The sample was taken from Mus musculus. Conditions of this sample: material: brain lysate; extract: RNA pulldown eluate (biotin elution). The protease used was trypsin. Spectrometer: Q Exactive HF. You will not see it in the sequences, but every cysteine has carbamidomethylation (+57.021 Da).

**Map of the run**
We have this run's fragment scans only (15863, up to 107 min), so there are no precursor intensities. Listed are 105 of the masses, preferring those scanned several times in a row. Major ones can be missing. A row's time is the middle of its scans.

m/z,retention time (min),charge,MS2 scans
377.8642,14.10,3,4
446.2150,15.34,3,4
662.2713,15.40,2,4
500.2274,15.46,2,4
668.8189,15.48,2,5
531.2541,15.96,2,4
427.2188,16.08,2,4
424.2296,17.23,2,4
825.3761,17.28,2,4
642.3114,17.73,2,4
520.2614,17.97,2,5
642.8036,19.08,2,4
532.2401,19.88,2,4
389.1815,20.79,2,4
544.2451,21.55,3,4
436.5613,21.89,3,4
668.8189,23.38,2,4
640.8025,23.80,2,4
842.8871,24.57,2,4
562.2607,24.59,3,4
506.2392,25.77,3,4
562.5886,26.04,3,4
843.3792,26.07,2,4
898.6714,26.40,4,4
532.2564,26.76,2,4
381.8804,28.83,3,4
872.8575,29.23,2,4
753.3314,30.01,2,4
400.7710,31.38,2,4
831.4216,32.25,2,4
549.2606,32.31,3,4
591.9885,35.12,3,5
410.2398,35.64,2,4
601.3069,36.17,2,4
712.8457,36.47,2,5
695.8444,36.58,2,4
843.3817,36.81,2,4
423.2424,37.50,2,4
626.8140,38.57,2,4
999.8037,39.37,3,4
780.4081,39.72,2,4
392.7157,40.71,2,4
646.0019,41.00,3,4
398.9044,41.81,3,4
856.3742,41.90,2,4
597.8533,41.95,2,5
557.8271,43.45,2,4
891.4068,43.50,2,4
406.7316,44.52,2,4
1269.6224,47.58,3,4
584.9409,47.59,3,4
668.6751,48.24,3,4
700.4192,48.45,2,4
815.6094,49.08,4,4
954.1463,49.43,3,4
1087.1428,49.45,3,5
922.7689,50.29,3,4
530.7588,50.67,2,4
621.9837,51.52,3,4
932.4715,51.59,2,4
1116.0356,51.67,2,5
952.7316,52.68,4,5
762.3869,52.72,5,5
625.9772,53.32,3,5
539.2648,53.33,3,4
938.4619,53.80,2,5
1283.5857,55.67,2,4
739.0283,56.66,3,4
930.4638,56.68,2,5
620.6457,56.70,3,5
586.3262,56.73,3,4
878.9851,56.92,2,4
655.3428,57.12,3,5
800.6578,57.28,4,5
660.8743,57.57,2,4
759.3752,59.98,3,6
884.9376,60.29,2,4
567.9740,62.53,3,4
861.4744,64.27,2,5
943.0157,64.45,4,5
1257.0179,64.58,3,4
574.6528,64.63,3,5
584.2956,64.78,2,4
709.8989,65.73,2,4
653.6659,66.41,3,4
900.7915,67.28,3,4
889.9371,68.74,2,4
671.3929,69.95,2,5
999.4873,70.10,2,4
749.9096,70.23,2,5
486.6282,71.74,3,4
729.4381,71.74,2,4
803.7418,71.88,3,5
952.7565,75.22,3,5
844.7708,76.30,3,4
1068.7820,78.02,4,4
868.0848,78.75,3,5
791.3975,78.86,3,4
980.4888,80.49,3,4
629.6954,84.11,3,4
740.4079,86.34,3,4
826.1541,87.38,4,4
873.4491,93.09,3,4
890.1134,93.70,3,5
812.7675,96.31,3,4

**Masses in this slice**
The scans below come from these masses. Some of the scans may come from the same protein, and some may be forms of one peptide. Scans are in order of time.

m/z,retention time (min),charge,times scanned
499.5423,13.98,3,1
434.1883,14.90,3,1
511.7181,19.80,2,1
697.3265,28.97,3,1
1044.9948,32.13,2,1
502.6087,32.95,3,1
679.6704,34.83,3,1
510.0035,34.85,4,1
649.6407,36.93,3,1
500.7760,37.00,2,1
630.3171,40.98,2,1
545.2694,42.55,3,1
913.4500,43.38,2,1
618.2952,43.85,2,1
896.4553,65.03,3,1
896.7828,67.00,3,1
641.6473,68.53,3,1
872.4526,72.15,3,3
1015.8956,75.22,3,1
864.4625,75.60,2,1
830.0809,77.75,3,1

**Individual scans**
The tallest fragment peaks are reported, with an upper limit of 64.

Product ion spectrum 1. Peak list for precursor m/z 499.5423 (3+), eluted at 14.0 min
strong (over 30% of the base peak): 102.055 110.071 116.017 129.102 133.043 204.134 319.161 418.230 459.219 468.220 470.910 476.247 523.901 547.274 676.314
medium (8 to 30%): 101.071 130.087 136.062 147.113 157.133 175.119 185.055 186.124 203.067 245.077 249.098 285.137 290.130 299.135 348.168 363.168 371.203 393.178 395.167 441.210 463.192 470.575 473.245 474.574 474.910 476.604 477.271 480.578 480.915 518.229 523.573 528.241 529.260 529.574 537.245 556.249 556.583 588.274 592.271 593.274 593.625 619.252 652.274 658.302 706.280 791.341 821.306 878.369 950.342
Rank 1: KGTGDCSDEEVDGK (near certain)
From: Myosin-9 (Myh9, Q8VDD5)
Assigned peaks: 102.06 E immonium, 129.10 y1-H2O, 130.09 y1-NH3, 133.04 C(cam) immonium, 147.11 y1, 186.12 b2, 204.13 y2, 319.16 y3, 418.23 y4, 441.21 b5-H2O, 459.22 b5, 529.26 y5-H2O, 547.27 y5, 619.25 b6, 658.30 y6-H2O, 676.31 y6, 706.28 b7, 791.34 y7, 821.31 b8, 878.37 y8, 950.34 b9

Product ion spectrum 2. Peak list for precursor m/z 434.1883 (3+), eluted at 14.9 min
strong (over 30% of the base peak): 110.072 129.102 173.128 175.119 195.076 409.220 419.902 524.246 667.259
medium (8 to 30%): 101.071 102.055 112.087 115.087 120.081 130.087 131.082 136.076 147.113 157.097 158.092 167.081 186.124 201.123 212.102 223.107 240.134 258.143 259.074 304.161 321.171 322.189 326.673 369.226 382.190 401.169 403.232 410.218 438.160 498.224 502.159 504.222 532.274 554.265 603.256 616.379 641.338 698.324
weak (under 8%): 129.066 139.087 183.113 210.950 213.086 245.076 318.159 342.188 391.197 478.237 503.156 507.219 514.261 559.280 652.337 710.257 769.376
Rank 1: QM(ox)EDEKN(deam)SFR (near certain)
From: Myosin-9 (Myh9, Q8VDD5)
Assigned peaks: 101.07 a1, 102.06 E immonium, 112.09 R-NH3 immonium, 120.08 F immonium, 158.09 y1-NH3, 175.12 y1, 212.10 b2-CH4SO, 259.07 b2-NH3, 318.16 y5-NH3++, 322.19 y2, 326.67 y5++, 382.19 y6-H2O++, 391.20 y6++, 409.22 y3, 438.16 b7-NH3++, 502.16 b4-H2O, 504.22 y8-H2O++, 507.22 y4-NH3, 524.25 y4, 652.34 y5

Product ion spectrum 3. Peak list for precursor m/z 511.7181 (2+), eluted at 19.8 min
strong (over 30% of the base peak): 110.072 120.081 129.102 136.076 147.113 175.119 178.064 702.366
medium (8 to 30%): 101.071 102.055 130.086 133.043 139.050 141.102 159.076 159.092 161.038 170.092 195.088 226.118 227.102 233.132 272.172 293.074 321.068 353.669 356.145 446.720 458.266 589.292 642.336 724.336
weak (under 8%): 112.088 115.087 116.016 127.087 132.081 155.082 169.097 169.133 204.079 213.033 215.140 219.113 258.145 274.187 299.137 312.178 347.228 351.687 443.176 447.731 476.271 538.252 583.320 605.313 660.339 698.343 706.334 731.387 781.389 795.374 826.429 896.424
Rank 1: CCPEESLK (near certain)
From: Proteasome activator complex subunit 4 (Psme4, Q5SSW2)
Assigned peaks: 102.06 E immonium, 129.10 y1-H2O, 130.09 y1-NH3, 133.04 a1, 147.11 y1, 293.07 a2, 321.07 b2, 347.23 y3, 351.69 y6++, 356.15 int(PEE), 443.18 int(PEES), 476.27 y4, 605.31 y5, 702.37 y6

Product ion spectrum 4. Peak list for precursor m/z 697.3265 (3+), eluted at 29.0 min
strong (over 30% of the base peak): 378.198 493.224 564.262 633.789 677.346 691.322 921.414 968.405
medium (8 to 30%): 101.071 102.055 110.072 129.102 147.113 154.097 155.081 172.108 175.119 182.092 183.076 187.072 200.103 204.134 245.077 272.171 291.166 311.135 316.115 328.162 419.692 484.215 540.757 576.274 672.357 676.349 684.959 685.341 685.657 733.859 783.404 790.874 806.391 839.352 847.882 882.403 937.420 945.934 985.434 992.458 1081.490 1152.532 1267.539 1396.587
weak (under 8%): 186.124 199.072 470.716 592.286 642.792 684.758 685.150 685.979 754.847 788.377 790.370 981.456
Rank 1: QAQQERDELADEIAN(deam)SSGK (near certain)
From: Myosin-9 (Myh9, Q8VDD5)
Assigned peaks: 101.07 a1, 102.06 E immonium, 129.10 y1-H2O, 147.11 y1, 172.11 a2, 182.09 b2-H2O, 183.08 b2-NH3, 186.12 y2-H2O, 187.07 int(AD), 200.10 b2, 204.13 y2, 245.08 int(DE), 291.17 y3, 311.14 b3-NH3, 316.12 int(ADE), 328.16 b3, 378.20 y4, 419.69 b7-H2O++, 484.22 b8-H2O++, 493.22 y5, 540.76 b9-H2O++, 564.26 y6, 576.27 b10-H2O++, 633.79 b11-H2O++, 642.79 b11++, 677.35 y7, 691.32 precursor-H2O+++, 754.85 b13-H2O++, 788.38 y8-H2O, 790.37 b14-H2O++, 790.87 b14-H2O++ M+1, 806.39 y8, 847.88 b15-H2O++, 921.41 y9, 937.42 y17-NH3++, 945.93 y17++, 968.41 b8-NH3, 981.46 y18++, 985.43 b8, 992.46 y10, 1081.49 b9-NH3, 1152.53 b10-NH3, 1396.59 b12-NH3

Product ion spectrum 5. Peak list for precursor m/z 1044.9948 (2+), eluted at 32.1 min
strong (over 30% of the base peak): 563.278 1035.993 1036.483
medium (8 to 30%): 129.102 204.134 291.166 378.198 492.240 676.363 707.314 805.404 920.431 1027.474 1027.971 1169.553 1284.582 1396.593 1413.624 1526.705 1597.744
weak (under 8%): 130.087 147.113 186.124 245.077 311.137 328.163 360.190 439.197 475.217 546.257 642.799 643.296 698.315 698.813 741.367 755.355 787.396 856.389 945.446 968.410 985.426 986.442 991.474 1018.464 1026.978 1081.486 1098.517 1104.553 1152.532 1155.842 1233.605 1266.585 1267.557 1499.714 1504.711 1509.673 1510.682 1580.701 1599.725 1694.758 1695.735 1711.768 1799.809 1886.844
Against scan 4, this peptide measures about 0.98 Da lighter. Recurring here: scan 4's b3, b8, b11++, y1, y2, y3 and y4. Shifted by that mass: that scan's y5 to 492.24, y6 to 563.28, y7 to 676.36, y8 to 805.40, y9 to 920.43.
Rank 1: QAQQERDELADEIANSSGK (near certain)
From: Myosin-9 (Myh9, Q8VDD5)
Assigned peaks: 129.10 y1-H2O, 130.09 y1-NH3, 147.11 y1, 186.12 y2-H2O, 204.13 y2, 245.08 int(DE), 291.17 y3, 311.14 b3-NH3, 328.16 b3, 360.19 y4-H2O, 378.20 y4, 439.20 b4-NH3, 475.22 y5-NH3, 492.24 y5, 546.26 y6-NH3, 563.28 y6, 642.80 b11++, 643.30 b11++ M+1, 676.36 y7, 698.32 b12-H2O++, 698.81 b12-H2O++ M+1, 707.31 b12++, 741.37 b6, 787.40 y8-H2O, 805.40 y8, 856.39 b7, 920.43 y9, 945.45 y17++, 968.41 b8-NH3, 985.43 b8, 991.47 y10, 1035.99 precursor-H2O++, 1036.48 precursor-NH3++, 1081.49 b9-NH3, 1098.52 b9, 1104.55 y11, 1152.53 b10-NH3, 1169.55 b10, 1233.61 y12, 1267.56 b11-NH3, 1284.58 b11, 1396.59 b12-NH3, 1413.62 b12, 1504.71 y14, 1509.67 b13-NH3, 1510.68 b13-NH3 M+1, 1526.71 b13, 1597.74 b14, 1694.76 b15-NH3

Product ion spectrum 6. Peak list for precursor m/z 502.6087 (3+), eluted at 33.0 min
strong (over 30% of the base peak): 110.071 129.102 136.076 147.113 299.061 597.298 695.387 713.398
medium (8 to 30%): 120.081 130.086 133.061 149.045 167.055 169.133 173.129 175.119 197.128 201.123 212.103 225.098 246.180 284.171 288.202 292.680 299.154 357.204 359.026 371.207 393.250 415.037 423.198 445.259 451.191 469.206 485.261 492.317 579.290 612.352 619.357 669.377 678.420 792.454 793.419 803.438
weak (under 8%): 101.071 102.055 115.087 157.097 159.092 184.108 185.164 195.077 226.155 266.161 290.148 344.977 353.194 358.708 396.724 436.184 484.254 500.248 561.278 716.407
Rank 1: KPSWLTPVPESHK (near certain)
From: Proteasome activator complex subunit 4 (Psme4, Q5SSW2)
Assigned peaks: 102.06 E immonium, 110.07 H immonium, 129.10 y1-H2O, 130.09 y1-NH3, 147.11 y1, 157.10 b3++, 159.09 W immonium, 169.13 int(PV-CO), 197.13 int(PV), 225.10 int(SH), 226.16 b2, 266.16 y2-H2O, 284.17 y2, 290.15 y5-H2O++, 299.15 y5++, 353.19 y3-H2O, 357.20 b6++, 371.21 y3, 396.72 b7-H2O++, 451.19 int(PESH), 484.25 int(PSWL), 500.25 y4, 579.29 y5-H2O, 597.30 y5, 612.35 b5, 695.39 b6-H2O, 713.40 b6, 793.42 y7

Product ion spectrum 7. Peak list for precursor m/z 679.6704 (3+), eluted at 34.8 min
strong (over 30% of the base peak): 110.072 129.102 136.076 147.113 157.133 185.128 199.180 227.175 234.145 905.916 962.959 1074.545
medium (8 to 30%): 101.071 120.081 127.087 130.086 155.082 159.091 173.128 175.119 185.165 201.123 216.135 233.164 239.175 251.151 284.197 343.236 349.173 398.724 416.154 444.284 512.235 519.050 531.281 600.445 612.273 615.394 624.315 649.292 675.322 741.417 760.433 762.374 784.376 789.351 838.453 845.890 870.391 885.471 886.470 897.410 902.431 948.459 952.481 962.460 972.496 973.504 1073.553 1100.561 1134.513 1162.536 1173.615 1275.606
Rank 1: ILAGDRPDNHWLHYDSK (near certain)
From: Proteasome activator complex subunit 4 (Psme4, Q5SSW2)
Assigned peaks: 110.07 H immonium, 129.10 y1-H2O, 130.09 y1-NH3, 136.08 Y immonium, 147.11 y1, 157.13 int(LA-CO), 159.09 W immonium, 185.13 int(LA), 199.18 a2, 216.14 y2-H2O, 227.18 b2, 234.15 y2, 251.15 int(LH), 349.17 y3, 416.15 int(HYD), 512.24 y4, 649.29 y5, 762.37 y6, 784.38 y12++, 838.45 b8, 870.39 y14++, 897.41 y15-NH3++, 902.43 b15++, 905.92 y15++, 948.46 y7, 952.48 b9, 962.46 y16++, 962.96 y16++ M+1, 1275.61 b11

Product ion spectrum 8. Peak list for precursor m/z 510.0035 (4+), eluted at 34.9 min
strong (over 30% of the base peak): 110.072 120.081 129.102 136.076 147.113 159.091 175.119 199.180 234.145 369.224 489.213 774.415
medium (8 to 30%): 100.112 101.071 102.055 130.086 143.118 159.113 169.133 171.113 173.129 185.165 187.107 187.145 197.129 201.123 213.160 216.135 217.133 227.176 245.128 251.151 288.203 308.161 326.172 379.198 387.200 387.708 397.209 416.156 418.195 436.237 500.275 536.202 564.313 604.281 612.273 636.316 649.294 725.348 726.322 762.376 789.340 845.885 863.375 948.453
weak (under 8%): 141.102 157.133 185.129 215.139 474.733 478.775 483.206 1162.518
The same neutral mass as scan 7, at another charge and at about the same time. Shared peaks include scan 7's b2, y1, y2, y5, y6 and y7.
Rank 1: ILAGDRPDNHWLHYDSK (very likely)
From: Proteasome activator complex subunit 4 (Psme4, Q5SSW2)
Assigned peaks: 110.07 H immonium, 129.10 y1-H2O, 130.09 y1-NH3, 136.08 Y immonium, 147.11 y1, 159.09 W immonium, 199.18 a2, 216.14 y2-H2O, 227.18 b2, 234.15 y2, 416.16 int(HYD), 474.73 y7++, 604.28 y15+++, 649.29 y5, 762.38 y6, 948.45 y7

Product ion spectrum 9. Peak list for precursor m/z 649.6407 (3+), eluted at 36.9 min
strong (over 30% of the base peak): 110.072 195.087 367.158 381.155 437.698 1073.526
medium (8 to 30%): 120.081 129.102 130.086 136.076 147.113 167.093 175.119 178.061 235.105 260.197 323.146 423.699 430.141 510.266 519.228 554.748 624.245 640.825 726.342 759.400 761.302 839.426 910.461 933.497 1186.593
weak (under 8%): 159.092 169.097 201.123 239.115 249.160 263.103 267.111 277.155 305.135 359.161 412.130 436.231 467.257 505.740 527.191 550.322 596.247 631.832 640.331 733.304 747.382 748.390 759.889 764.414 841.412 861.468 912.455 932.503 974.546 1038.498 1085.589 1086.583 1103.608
Rank 1: HEM(diox)PPHIYAITDTAYR (very likely)
From: Myosin-9 (Myh9, Q8VDD5)
Assigned peaks: 110.07 H immonium, 136.08 Y immonium, 175.12 y1, 239.12 a2, 249.16 int(IY-CO), 267.11 b2, 277.16 int(IY), 381.16 b6++, 412.13 b3-H2O, 430.14 b3, 437.70 b7++, 510.27 y4, 519.23 b8++, 527.19 b4, 554.75 b9++, 596.25 a5, 624.25 b5, 726.34 y6, 733.30 a6, 761.30 b6, 839.43 y7, 910.46 y8, 1073.53 y9

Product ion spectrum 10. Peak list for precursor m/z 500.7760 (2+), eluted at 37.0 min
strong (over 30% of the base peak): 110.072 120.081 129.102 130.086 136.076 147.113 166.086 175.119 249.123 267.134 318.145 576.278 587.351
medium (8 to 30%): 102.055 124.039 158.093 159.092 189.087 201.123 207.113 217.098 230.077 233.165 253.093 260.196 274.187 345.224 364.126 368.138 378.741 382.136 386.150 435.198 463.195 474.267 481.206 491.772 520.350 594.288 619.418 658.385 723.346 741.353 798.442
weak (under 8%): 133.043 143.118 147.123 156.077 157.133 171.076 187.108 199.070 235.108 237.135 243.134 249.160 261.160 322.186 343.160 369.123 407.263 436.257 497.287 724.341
Rank 1: EDHVLFIK (near certain)
From: Proteasome activator complex subunit 4 (Psme4, Q5SSW2)
Assigned peaks: 102.06 a1, 110.07 H immonium, 120.08 F immonium, 129.10 y1-H2O, 130.09 y1-NH3, 147.11 y1, 233.17 int(LF-CO), 237.14 int(HV), 253.09 int(DH), 260.20 y2, 261.16 int(LF), 364.13 b3-H2O, 378.74 y6++, 382.14 b3, 407.26 y3, 436.26 y7++, 463.20 b4-H2O, 481.21 b4, 491.77 precursor-H2O++, 497.29 int(HVLF), 520.35 y4, 576.28 b5-H2O, 594.29 b5, 619.42 y5, 723.35 b6-H2O, 741.35 b6

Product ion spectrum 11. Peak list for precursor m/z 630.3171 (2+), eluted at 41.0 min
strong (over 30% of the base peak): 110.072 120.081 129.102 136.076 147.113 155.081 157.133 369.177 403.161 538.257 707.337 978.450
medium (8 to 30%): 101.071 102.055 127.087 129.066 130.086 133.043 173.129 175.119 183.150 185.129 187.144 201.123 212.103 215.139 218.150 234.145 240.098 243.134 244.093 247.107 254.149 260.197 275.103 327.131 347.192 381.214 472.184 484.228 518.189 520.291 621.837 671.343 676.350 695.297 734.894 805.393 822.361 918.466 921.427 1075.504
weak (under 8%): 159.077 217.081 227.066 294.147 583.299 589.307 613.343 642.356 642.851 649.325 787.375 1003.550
Rank 1: ALPGVDPNDFSK (near certain)
From: Proteasome activator complex subunit 4 (Psme4, Q5SSW2)
Assigned peaks: 120.08 F immonium, 129.10 y1-H2O, 130.09 y1-NH3, 147.11 y1, 157.13 a2, 185.13 b2, 234.15 y2, 254.15 int(PGV), 327.13 int(DPN), 369.18 int(PGVD), 381.21 y3, 538.26 y10++, 707.34 y6, 822.36 y7, 921.43 y8, 978.45 y9, 1075.50 y10

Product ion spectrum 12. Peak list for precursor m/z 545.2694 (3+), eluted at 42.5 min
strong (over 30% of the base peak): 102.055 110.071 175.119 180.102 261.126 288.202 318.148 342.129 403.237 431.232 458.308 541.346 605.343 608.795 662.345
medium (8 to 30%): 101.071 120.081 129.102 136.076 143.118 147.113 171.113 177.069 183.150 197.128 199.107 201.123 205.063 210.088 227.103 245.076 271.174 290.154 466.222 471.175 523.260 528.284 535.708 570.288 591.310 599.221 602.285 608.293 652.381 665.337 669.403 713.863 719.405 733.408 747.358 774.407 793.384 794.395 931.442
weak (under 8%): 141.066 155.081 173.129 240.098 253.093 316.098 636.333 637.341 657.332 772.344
Rank 1: IM(ox)GIPEDEQM(ox)GLLR (near certain)
From: Myosin-9 (Myh9, Q8VDD5)
Assigned peaks: 101.07 Q immonium, 102.06 E immonium, 175.12 y1, 197.13 b2-CH4SO, 261.13 b2, 271.17 y2-NH3, 288.20 y2, 290.15 a3, 318.15 b3, 342.13 int(PED), 403.24 a4, 431.23 b4, 458.31 y4, 471.18 int(PEDE), 528.28 b5, 541.35 y5-CH4SO, 570.29 y10-CH4SO++, 602.29 y10++, 605.34 y5, 657.33 b6, 669.40 y6-CH4SO, 733.41 y6

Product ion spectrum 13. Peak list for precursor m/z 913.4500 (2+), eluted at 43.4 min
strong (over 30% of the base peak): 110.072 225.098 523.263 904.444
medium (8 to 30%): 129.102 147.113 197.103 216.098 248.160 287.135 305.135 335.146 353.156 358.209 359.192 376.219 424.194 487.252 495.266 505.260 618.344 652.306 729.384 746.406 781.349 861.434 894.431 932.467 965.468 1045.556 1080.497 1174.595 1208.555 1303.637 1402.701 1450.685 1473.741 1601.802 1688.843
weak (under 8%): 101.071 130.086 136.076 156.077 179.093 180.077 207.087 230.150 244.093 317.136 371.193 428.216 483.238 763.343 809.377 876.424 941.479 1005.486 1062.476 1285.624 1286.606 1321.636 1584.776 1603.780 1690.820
Rank 1: HSQAVEELADQLEQTK (near certain)
From: Myosin-9 (Myh9, Q8VDD5)
Assigned peaks: 101.07 Q immonium, 110.07 H immonium, 129.10 y1-H2O, 130.09 y1-NH3, 147.11 y1, 197.10 a2, 207.09 b2-H2O, 216.10 int(SQ), 225.10 b2, 230.15 y2-H2O, 244.09 int(DQ), 248.16 y2, 287.14 int(SQA), 335.15 b3-H2O, 353.16 b3, 358.21 y3-H2O, 359.19 y3-NH3, 371.19 int(QLE), 376.22 y3, 424.19 b4, 428.22 int(QAVE), 483.24 b9++, 487.25 y4-H2O, 495.27 a5, 505.26 y4, 523.26 b5, 618.34 y5, 652.31 b6, 729.38 y6-NH3, 746.41 y6, 763.34 b7-H2O, 781.35 b7, 861.43 y7, 876.42 b8-H2O, 894.43 b8, 904.44 precursor-H2O++, 932.47 y8, 965.47 b9, 1045.56 y9, 1062.48 b10-H2O, 1080.50 b10, 1174.60 y10, 1208.56 b11, 1285.62 y11-H2O, 1286.61 y11-NH3, 1303.64 y11, 1321.64 b12, 1402.70 y12, 1450.69 b13, 1473.74 y13, 1584.78 y14-NH3, 1601.80 y14, 1688.84 y15

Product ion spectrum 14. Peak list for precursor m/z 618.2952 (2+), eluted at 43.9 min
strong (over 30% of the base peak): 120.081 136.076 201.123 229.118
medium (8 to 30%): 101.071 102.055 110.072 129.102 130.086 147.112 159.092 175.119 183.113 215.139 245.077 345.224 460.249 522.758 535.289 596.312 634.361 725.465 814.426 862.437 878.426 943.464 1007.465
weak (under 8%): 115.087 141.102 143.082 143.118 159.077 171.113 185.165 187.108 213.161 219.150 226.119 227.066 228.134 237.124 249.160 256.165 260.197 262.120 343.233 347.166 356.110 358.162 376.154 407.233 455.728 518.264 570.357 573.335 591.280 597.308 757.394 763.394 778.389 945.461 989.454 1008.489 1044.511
Rank 1: DLEDEVQM(ox)LK (near certain)
From: ERC protein 2 (Erc2, Q6PH08)
Assigned peaks: 101.07 Q immonium, 102.06 E immonium, 129.10 y1-H2O, 130.09 y1-NH3, 147.11 y1, 201.12 a2, 229.12 b2, 260.20 y2, 343.23 y3-CH4SO, 358.16 b3, 407.23 y3, 518.26 y4-NH3, 535.29 y4, 570.36 y5-CH4SO, 634.36 y5, 763.39 y6, 814.43 y7-CH4SO, 878.43 y7, 989.45 y8-H2O, 1007.47 y8

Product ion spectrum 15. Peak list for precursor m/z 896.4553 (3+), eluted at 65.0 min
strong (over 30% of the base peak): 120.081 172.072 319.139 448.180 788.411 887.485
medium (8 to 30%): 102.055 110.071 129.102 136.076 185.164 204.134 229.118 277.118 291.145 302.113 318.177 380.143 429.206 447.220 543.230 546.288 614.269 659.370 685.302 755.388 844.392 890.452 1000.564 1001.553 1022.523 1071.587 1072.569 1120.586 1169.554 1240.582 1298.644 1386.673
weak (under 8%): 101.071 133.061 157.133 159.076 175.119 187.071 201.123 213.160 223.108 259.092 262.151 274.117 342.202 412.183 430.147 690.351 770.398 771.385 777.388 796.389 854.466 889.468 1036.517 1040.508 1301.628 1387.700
Rank 1: NGFEPASLKEEVGEEAIVELVENGK (near certain)
From: Myosin-9 (Myh9, Q8VDD5)
Assigned peaks: 102.06 E immonium, 120.08 F immonium, 129.10 y1-H2O, 159.08 int(AS), 172.07 b2, 185.16 int(IV-CO), 187.07 int(GE), 201.12 int(SL), 204.13 y2, 213.16 int(IV), 229.12 int(EV), 259.09 int(EE), 277.12 int(FE), 291.15 a3, 302.11 b3-NH3, 318.18 y3, 319.14 b3, 342.20 int(IVE), 429.21 y4-H2O, 447.22 y4, 448.18 b4, 546.29 y5, 659.37 y6, 685.30 b7-H2O, 770.40 y7-H2O, 771.39 y7-NH3, 788.41 y7, 844.39 b16++, 887.49 y8, 890.45 precursor-H2O+++, 1000.56 y9, 1071.59 y10, 1120.59 y21++, 1301.63 b12

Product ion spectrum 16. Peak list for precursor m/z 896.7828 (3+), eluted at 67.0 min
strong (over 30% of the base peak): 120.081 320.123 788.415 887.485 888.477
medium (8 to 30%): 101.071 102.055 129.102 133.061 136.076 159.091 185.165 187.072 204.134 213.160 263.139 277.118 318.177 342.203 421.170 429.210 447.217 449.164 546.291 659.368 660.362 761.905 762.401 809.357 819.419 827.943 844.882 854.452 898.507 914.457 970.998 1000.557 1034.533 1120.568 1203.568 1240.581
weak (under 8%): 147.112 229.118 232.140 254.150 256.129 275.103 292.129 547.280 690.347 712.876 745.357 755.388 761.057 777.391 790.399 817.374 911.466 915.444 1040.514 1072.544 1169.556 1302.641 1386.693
Relative to scan 15, the neutral mass is about 0.98 Da heavier. The peaks in common include scan 15's y3, y4, y5, y6, y7, y8, y9 and y21++. Moved by the same mass, divided by the ion's charge: that scan's b3 to 320.12, b4 to 449.16, b16++ to 844.88.
Rank 1: N(deam)GFEPASLKEEVGEEAIVELVENGK (near certain)
From: Myosin-9 (Myh9, Q8VDD5)
Assigned peaks: 102.06 E immonium, 120.08 F immonium, 129.10 y1-H2O, 147.11 y1, 185.17 int(IV-CO), 187.07 int(GE), 204.13 y2, 213.16 int(IV), 229.12 int(EV), 256.13 int(PAS), 277.12 int(FE), 292.13 a3, 318.18 y3, 320.12 b3, 342.20 int(IVE), 421.17 a4, 429.21 y4-H2O, 447.22 y4, 449.16 b4, 546.29 y5, 659.37 y6, 788.42 y7, 809.36 b15++, 817.37 b8, 844.88 b16++, 887.49 y8, 1000.56 y9, 1120.57 y21++, 1203.57 b11, 1302.64 b12, 1386.69 y13

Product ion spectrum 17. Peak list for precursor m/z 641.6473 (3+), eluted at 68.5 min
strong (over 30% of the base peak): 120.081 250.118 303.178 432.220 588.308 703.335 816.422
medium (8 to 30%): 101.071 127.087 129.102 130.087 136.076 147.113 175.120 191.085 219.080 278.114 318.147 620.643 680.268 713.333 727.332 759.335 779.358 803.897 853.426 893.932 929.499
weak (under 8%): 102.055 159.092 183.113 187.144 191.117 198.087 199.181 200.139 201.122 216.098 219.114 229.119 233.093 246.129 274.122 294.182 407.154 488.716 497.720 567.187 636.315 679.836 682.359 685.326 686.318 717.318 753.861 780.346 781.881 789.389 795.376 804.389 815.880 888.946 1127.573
Rank 1: NYECLVNTLLDGVEQR (near certain)
From: Proteasome activator complex subunit 4 (Psme4, Q5SSW2)
Assigned peaks: 101.07 Q immonium, 102.06 E immonium, 136.08 Y immonium, 175.12 y1, 198.09 int(NT-H2O), 201.12 int(LD-CO), 216.10 int(NT), 229.12 int(LD), 246.13 int(CL-CO), 250.12 a2, 274.12 int(CL), 278.11 b2, 303.18 y2, 407.15 b3, 432.22 y3, 567.19 b4, 588.31 y5, 680.27 b5, 685.33 y6-H2O, 686.32 y6-NH3, 703.34 y6, 816.42 y7, 929.50 y8, 1127.57 y10-NH3

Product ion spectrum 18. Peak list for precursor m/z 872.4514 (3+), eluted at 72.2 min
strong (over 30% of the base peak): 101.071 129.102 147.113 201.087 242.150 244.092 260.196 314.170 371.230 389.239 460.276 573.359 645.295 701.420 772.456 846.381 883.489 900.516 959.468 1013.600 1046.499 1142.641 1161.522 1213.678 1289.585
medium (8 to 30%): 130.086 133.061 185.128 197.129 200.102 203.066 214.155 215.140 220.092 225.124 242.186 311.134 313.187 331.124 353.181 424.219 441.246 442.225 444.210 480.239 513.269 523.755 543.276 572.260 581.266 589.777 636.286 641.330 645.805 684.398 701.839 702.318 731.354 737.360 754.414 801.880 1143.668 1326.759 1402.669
Rank 1: KLEGDSTDLSDQIAELQAQIAELK (near certain)
From: Myosin-9 (Myh9, Q8VDD5)
Assigned peaks: 101.07 Q immonium, 129.10 y1-H2O, 130.09 y1-NH3, 147.11 y1, 185.13 int(IA), 200.10 int(QA), 201.09 int(AE), 203.07 int(DS), 214.16 int(QI-CO), 242.15 int(QI), 242.19 b2, 244.09 int(DQ), 260.20 y2, 313.19 int(QIA), 314.17 int(IAE), 331.12 int(SDQ), 371.23 b3, 389.24 y3, 441.25 int(LQAQ), 444.21 int(LSDQ), 460.28 y4, 480.24 b9++, 523.76 b10++, 543.28 b5, 572.26 b11-H2O++, 573.36 y5, 581.27 b11++, 636.29 b12-H2O++, 645.30 b12++, 684.40 y6-NH3, 701.42 y6, 701.84 b13++, 731.35 b7, 737.36 b14++, 772.46 y7, 801.88 b15++, 846.38 b8, 883.49 y8-NH3, 900.52 y8, 959.47 b9, 1013.60 y9, 1046.50 b10, 1142.64 y10, 1161.52 b11, 1213.68 y11, 1289.59 b12, 1326.76 y12, 1402.67 b13

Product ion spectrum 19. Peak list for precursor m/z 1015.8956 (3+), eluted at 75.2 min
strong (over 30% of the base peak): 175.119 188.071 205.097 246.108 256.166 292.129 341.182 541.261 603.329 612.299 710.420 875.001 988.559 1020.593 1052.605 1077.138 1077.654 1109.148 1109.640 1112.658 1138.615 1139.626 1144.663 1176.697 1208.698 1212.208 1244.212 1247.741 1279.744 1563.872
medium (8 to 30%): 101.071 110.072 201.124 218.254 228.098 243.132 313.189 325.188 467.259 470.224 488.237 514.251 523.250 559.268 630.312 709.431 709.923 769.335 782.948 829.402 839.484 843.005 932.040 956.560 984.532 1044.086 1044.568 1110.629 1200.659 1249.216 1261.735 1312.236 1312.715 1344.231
Rank 1: TGSLEAAQALQNLALM(ox)RPELVIPPVLER (near certain)
From: Proteasome activator complex subunit 4 (Psme4, Q5SSW2)
Assigned peaks: 101.07 Q immonium, 175.12 y1, 201.12 int(SL), 228.10 b3-H2O, 243.13 int(LE), 246.11 b3, 313.19 int(QAL), 341.18 b4-H2O, 470.22 b5-H2O, 488.24 b5, 541.26 b6-H2O, 559.27 b6, 612.30 b7-H2O, 630.31 b7, 709.43 y12++, 710.42 y6, 782.95 y13++, 829.40 b9, 839.48 y14++, 843.01 y15-CH4SO++, 875.00 y15++, 988.56 y17++, 1044.09 y18-NH3++, 1052.61 y18++, 1077.14 y19-CH4SO++, 1109.15 y19++, 1112.66 y20-CH4SO++, 1144.66 y20++, 1176.70 y21-CH4SO++, 1208.70 y21++, 1212.21 y22-CH4SO++, 1244.21 y22++, 1261.74 y11, 1279.74 y23++, 1344.23 y24++

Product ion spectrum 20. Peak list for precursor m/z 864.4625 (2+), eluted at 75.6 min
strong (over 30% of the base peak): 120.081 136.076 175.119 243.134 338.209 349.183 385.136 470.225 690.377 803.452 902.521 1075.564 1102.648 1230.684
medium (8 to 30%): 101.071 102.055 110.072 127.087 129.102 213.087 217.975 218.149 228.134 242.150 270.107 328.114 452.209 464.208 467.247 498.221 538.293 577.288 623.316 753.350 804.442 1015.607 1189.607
Rank 1: GPDDLQSLVLLLDSSR (near certain)
From: NAD(+) hydrolase SARM1 (Sarm1, Q6PDS3)
Assigned peaks: 101.07 Q immonium, 127.09 a2, 175.12 y1, 213.09 int(PD), 242.15 int(LQ), 270.11 b3, 328.11 int(PDD), 349.18 y3, 385.14 b4, 464.21 y4, 470.23 a5, 498.22 b5, 577.29 y5, 690.38 y6, 803.45 y7, 902.52 y8, 1015.61 y9, 1102.65 y10, 1230.68 y11

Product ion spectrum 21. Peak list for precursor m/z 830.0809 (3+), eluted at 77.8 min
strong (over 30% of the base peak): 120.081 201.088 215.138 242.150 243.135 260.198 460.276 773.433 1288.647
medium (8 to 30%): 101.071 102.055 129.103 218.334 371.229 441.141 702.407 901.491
Rank 1: LEGDSTDLSDQIAELQAQ(deam)IAELK (very likely)
From: Myosin-9 (Myh9, Q8VDD5)
Assigned peaks: 101.07 Q immonium, 102.06 E immonium, 129.10 y1-H2O, 201.09 int(AE), 215.14 a2, 242.15 int(QI), 243.14 b2, 260.20 y2, 371.23 y3-H2O, 460.28 y4, 702.41 y6, 773.43 y7, 901.49 y8

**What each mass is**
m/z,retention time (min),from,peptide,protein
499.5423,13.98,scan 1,KGTGDCSDEEVDGK,Myh9
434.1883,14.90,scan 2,QM(ox)EDEKN(deam)SFR,Myh9
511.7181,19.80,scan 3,CCPEESLK,Psme4
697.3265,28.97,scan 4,QAQQERDELADEIAN(deam)SSGK,Myh9
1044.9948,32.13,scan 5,QAQQERDELADEIANSSGK,Myh9
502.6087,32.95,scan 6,KPSWLTPVPESHK,Psme4
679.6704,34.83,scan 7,ILAGDRPDNHWLHYDSK,Psme4
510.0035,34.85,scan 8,ILAGDRPDNHWLHYDSK,Psme4
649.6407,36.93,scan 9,HEM(diox)PPHIYAITDTAYR,Myh9
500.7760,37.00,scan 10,EDHVLFIK,Psme4
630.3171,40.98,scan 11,ALPGVDPNDFSK,Psme4
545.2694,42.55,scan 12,IM(ox)GIPEDEQM(ox)GLLR,Myh9
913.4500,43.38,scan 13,HSQAVEELADQLEQTK,Myh9
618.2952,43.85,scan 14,DLEDEVQM(ox)LK,Erc2
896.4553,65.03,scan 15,NGFEPASLKEEVGEEAIVELVENGK,Myh9
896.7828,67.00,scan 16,N(deam)GFEPASLKEEVGEEAIVELVENGK,Myh9
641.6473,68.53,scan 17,NYECLVNTLLDGVEQR,Psme4
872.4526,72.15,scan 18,KLEGDSTDLSDQIAELQAQIAELK,Myh9
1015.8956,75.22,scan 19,TGSLEAAQALQNLALM(ox)RPELVIPPVLER,Psme4
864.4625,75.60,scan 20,GPDDLQSLVLLLDSSR,Sarm1
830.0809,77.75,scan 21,LEGDSTDLSDQIAELQAQ(deam)IAELK,Myh9

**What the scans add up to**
- Scans 1, 2, 4, 5, 9, 12, 13, 15, 16, 18 and 21: 9 peptides of Myosin-9 (Myh9, Q8VDD5). These scans cover residues 39-63, 144-159, 328-341, 1052-1075, 1194-1209, 1333-1342, 1698-1716 and 1937-1950 of its 1960 residues.
- Scans 3, 6, 7, 8, 10, 11, 17 and 19: 7 peptides of Proteasome activator complex subunit 4 (Psme4, Q5SSW2). These scans cover residues 93-100, 375-387, 412-439, 488-499, 637-644, 1142-1157 and 1238-1254 of its 1843 residues.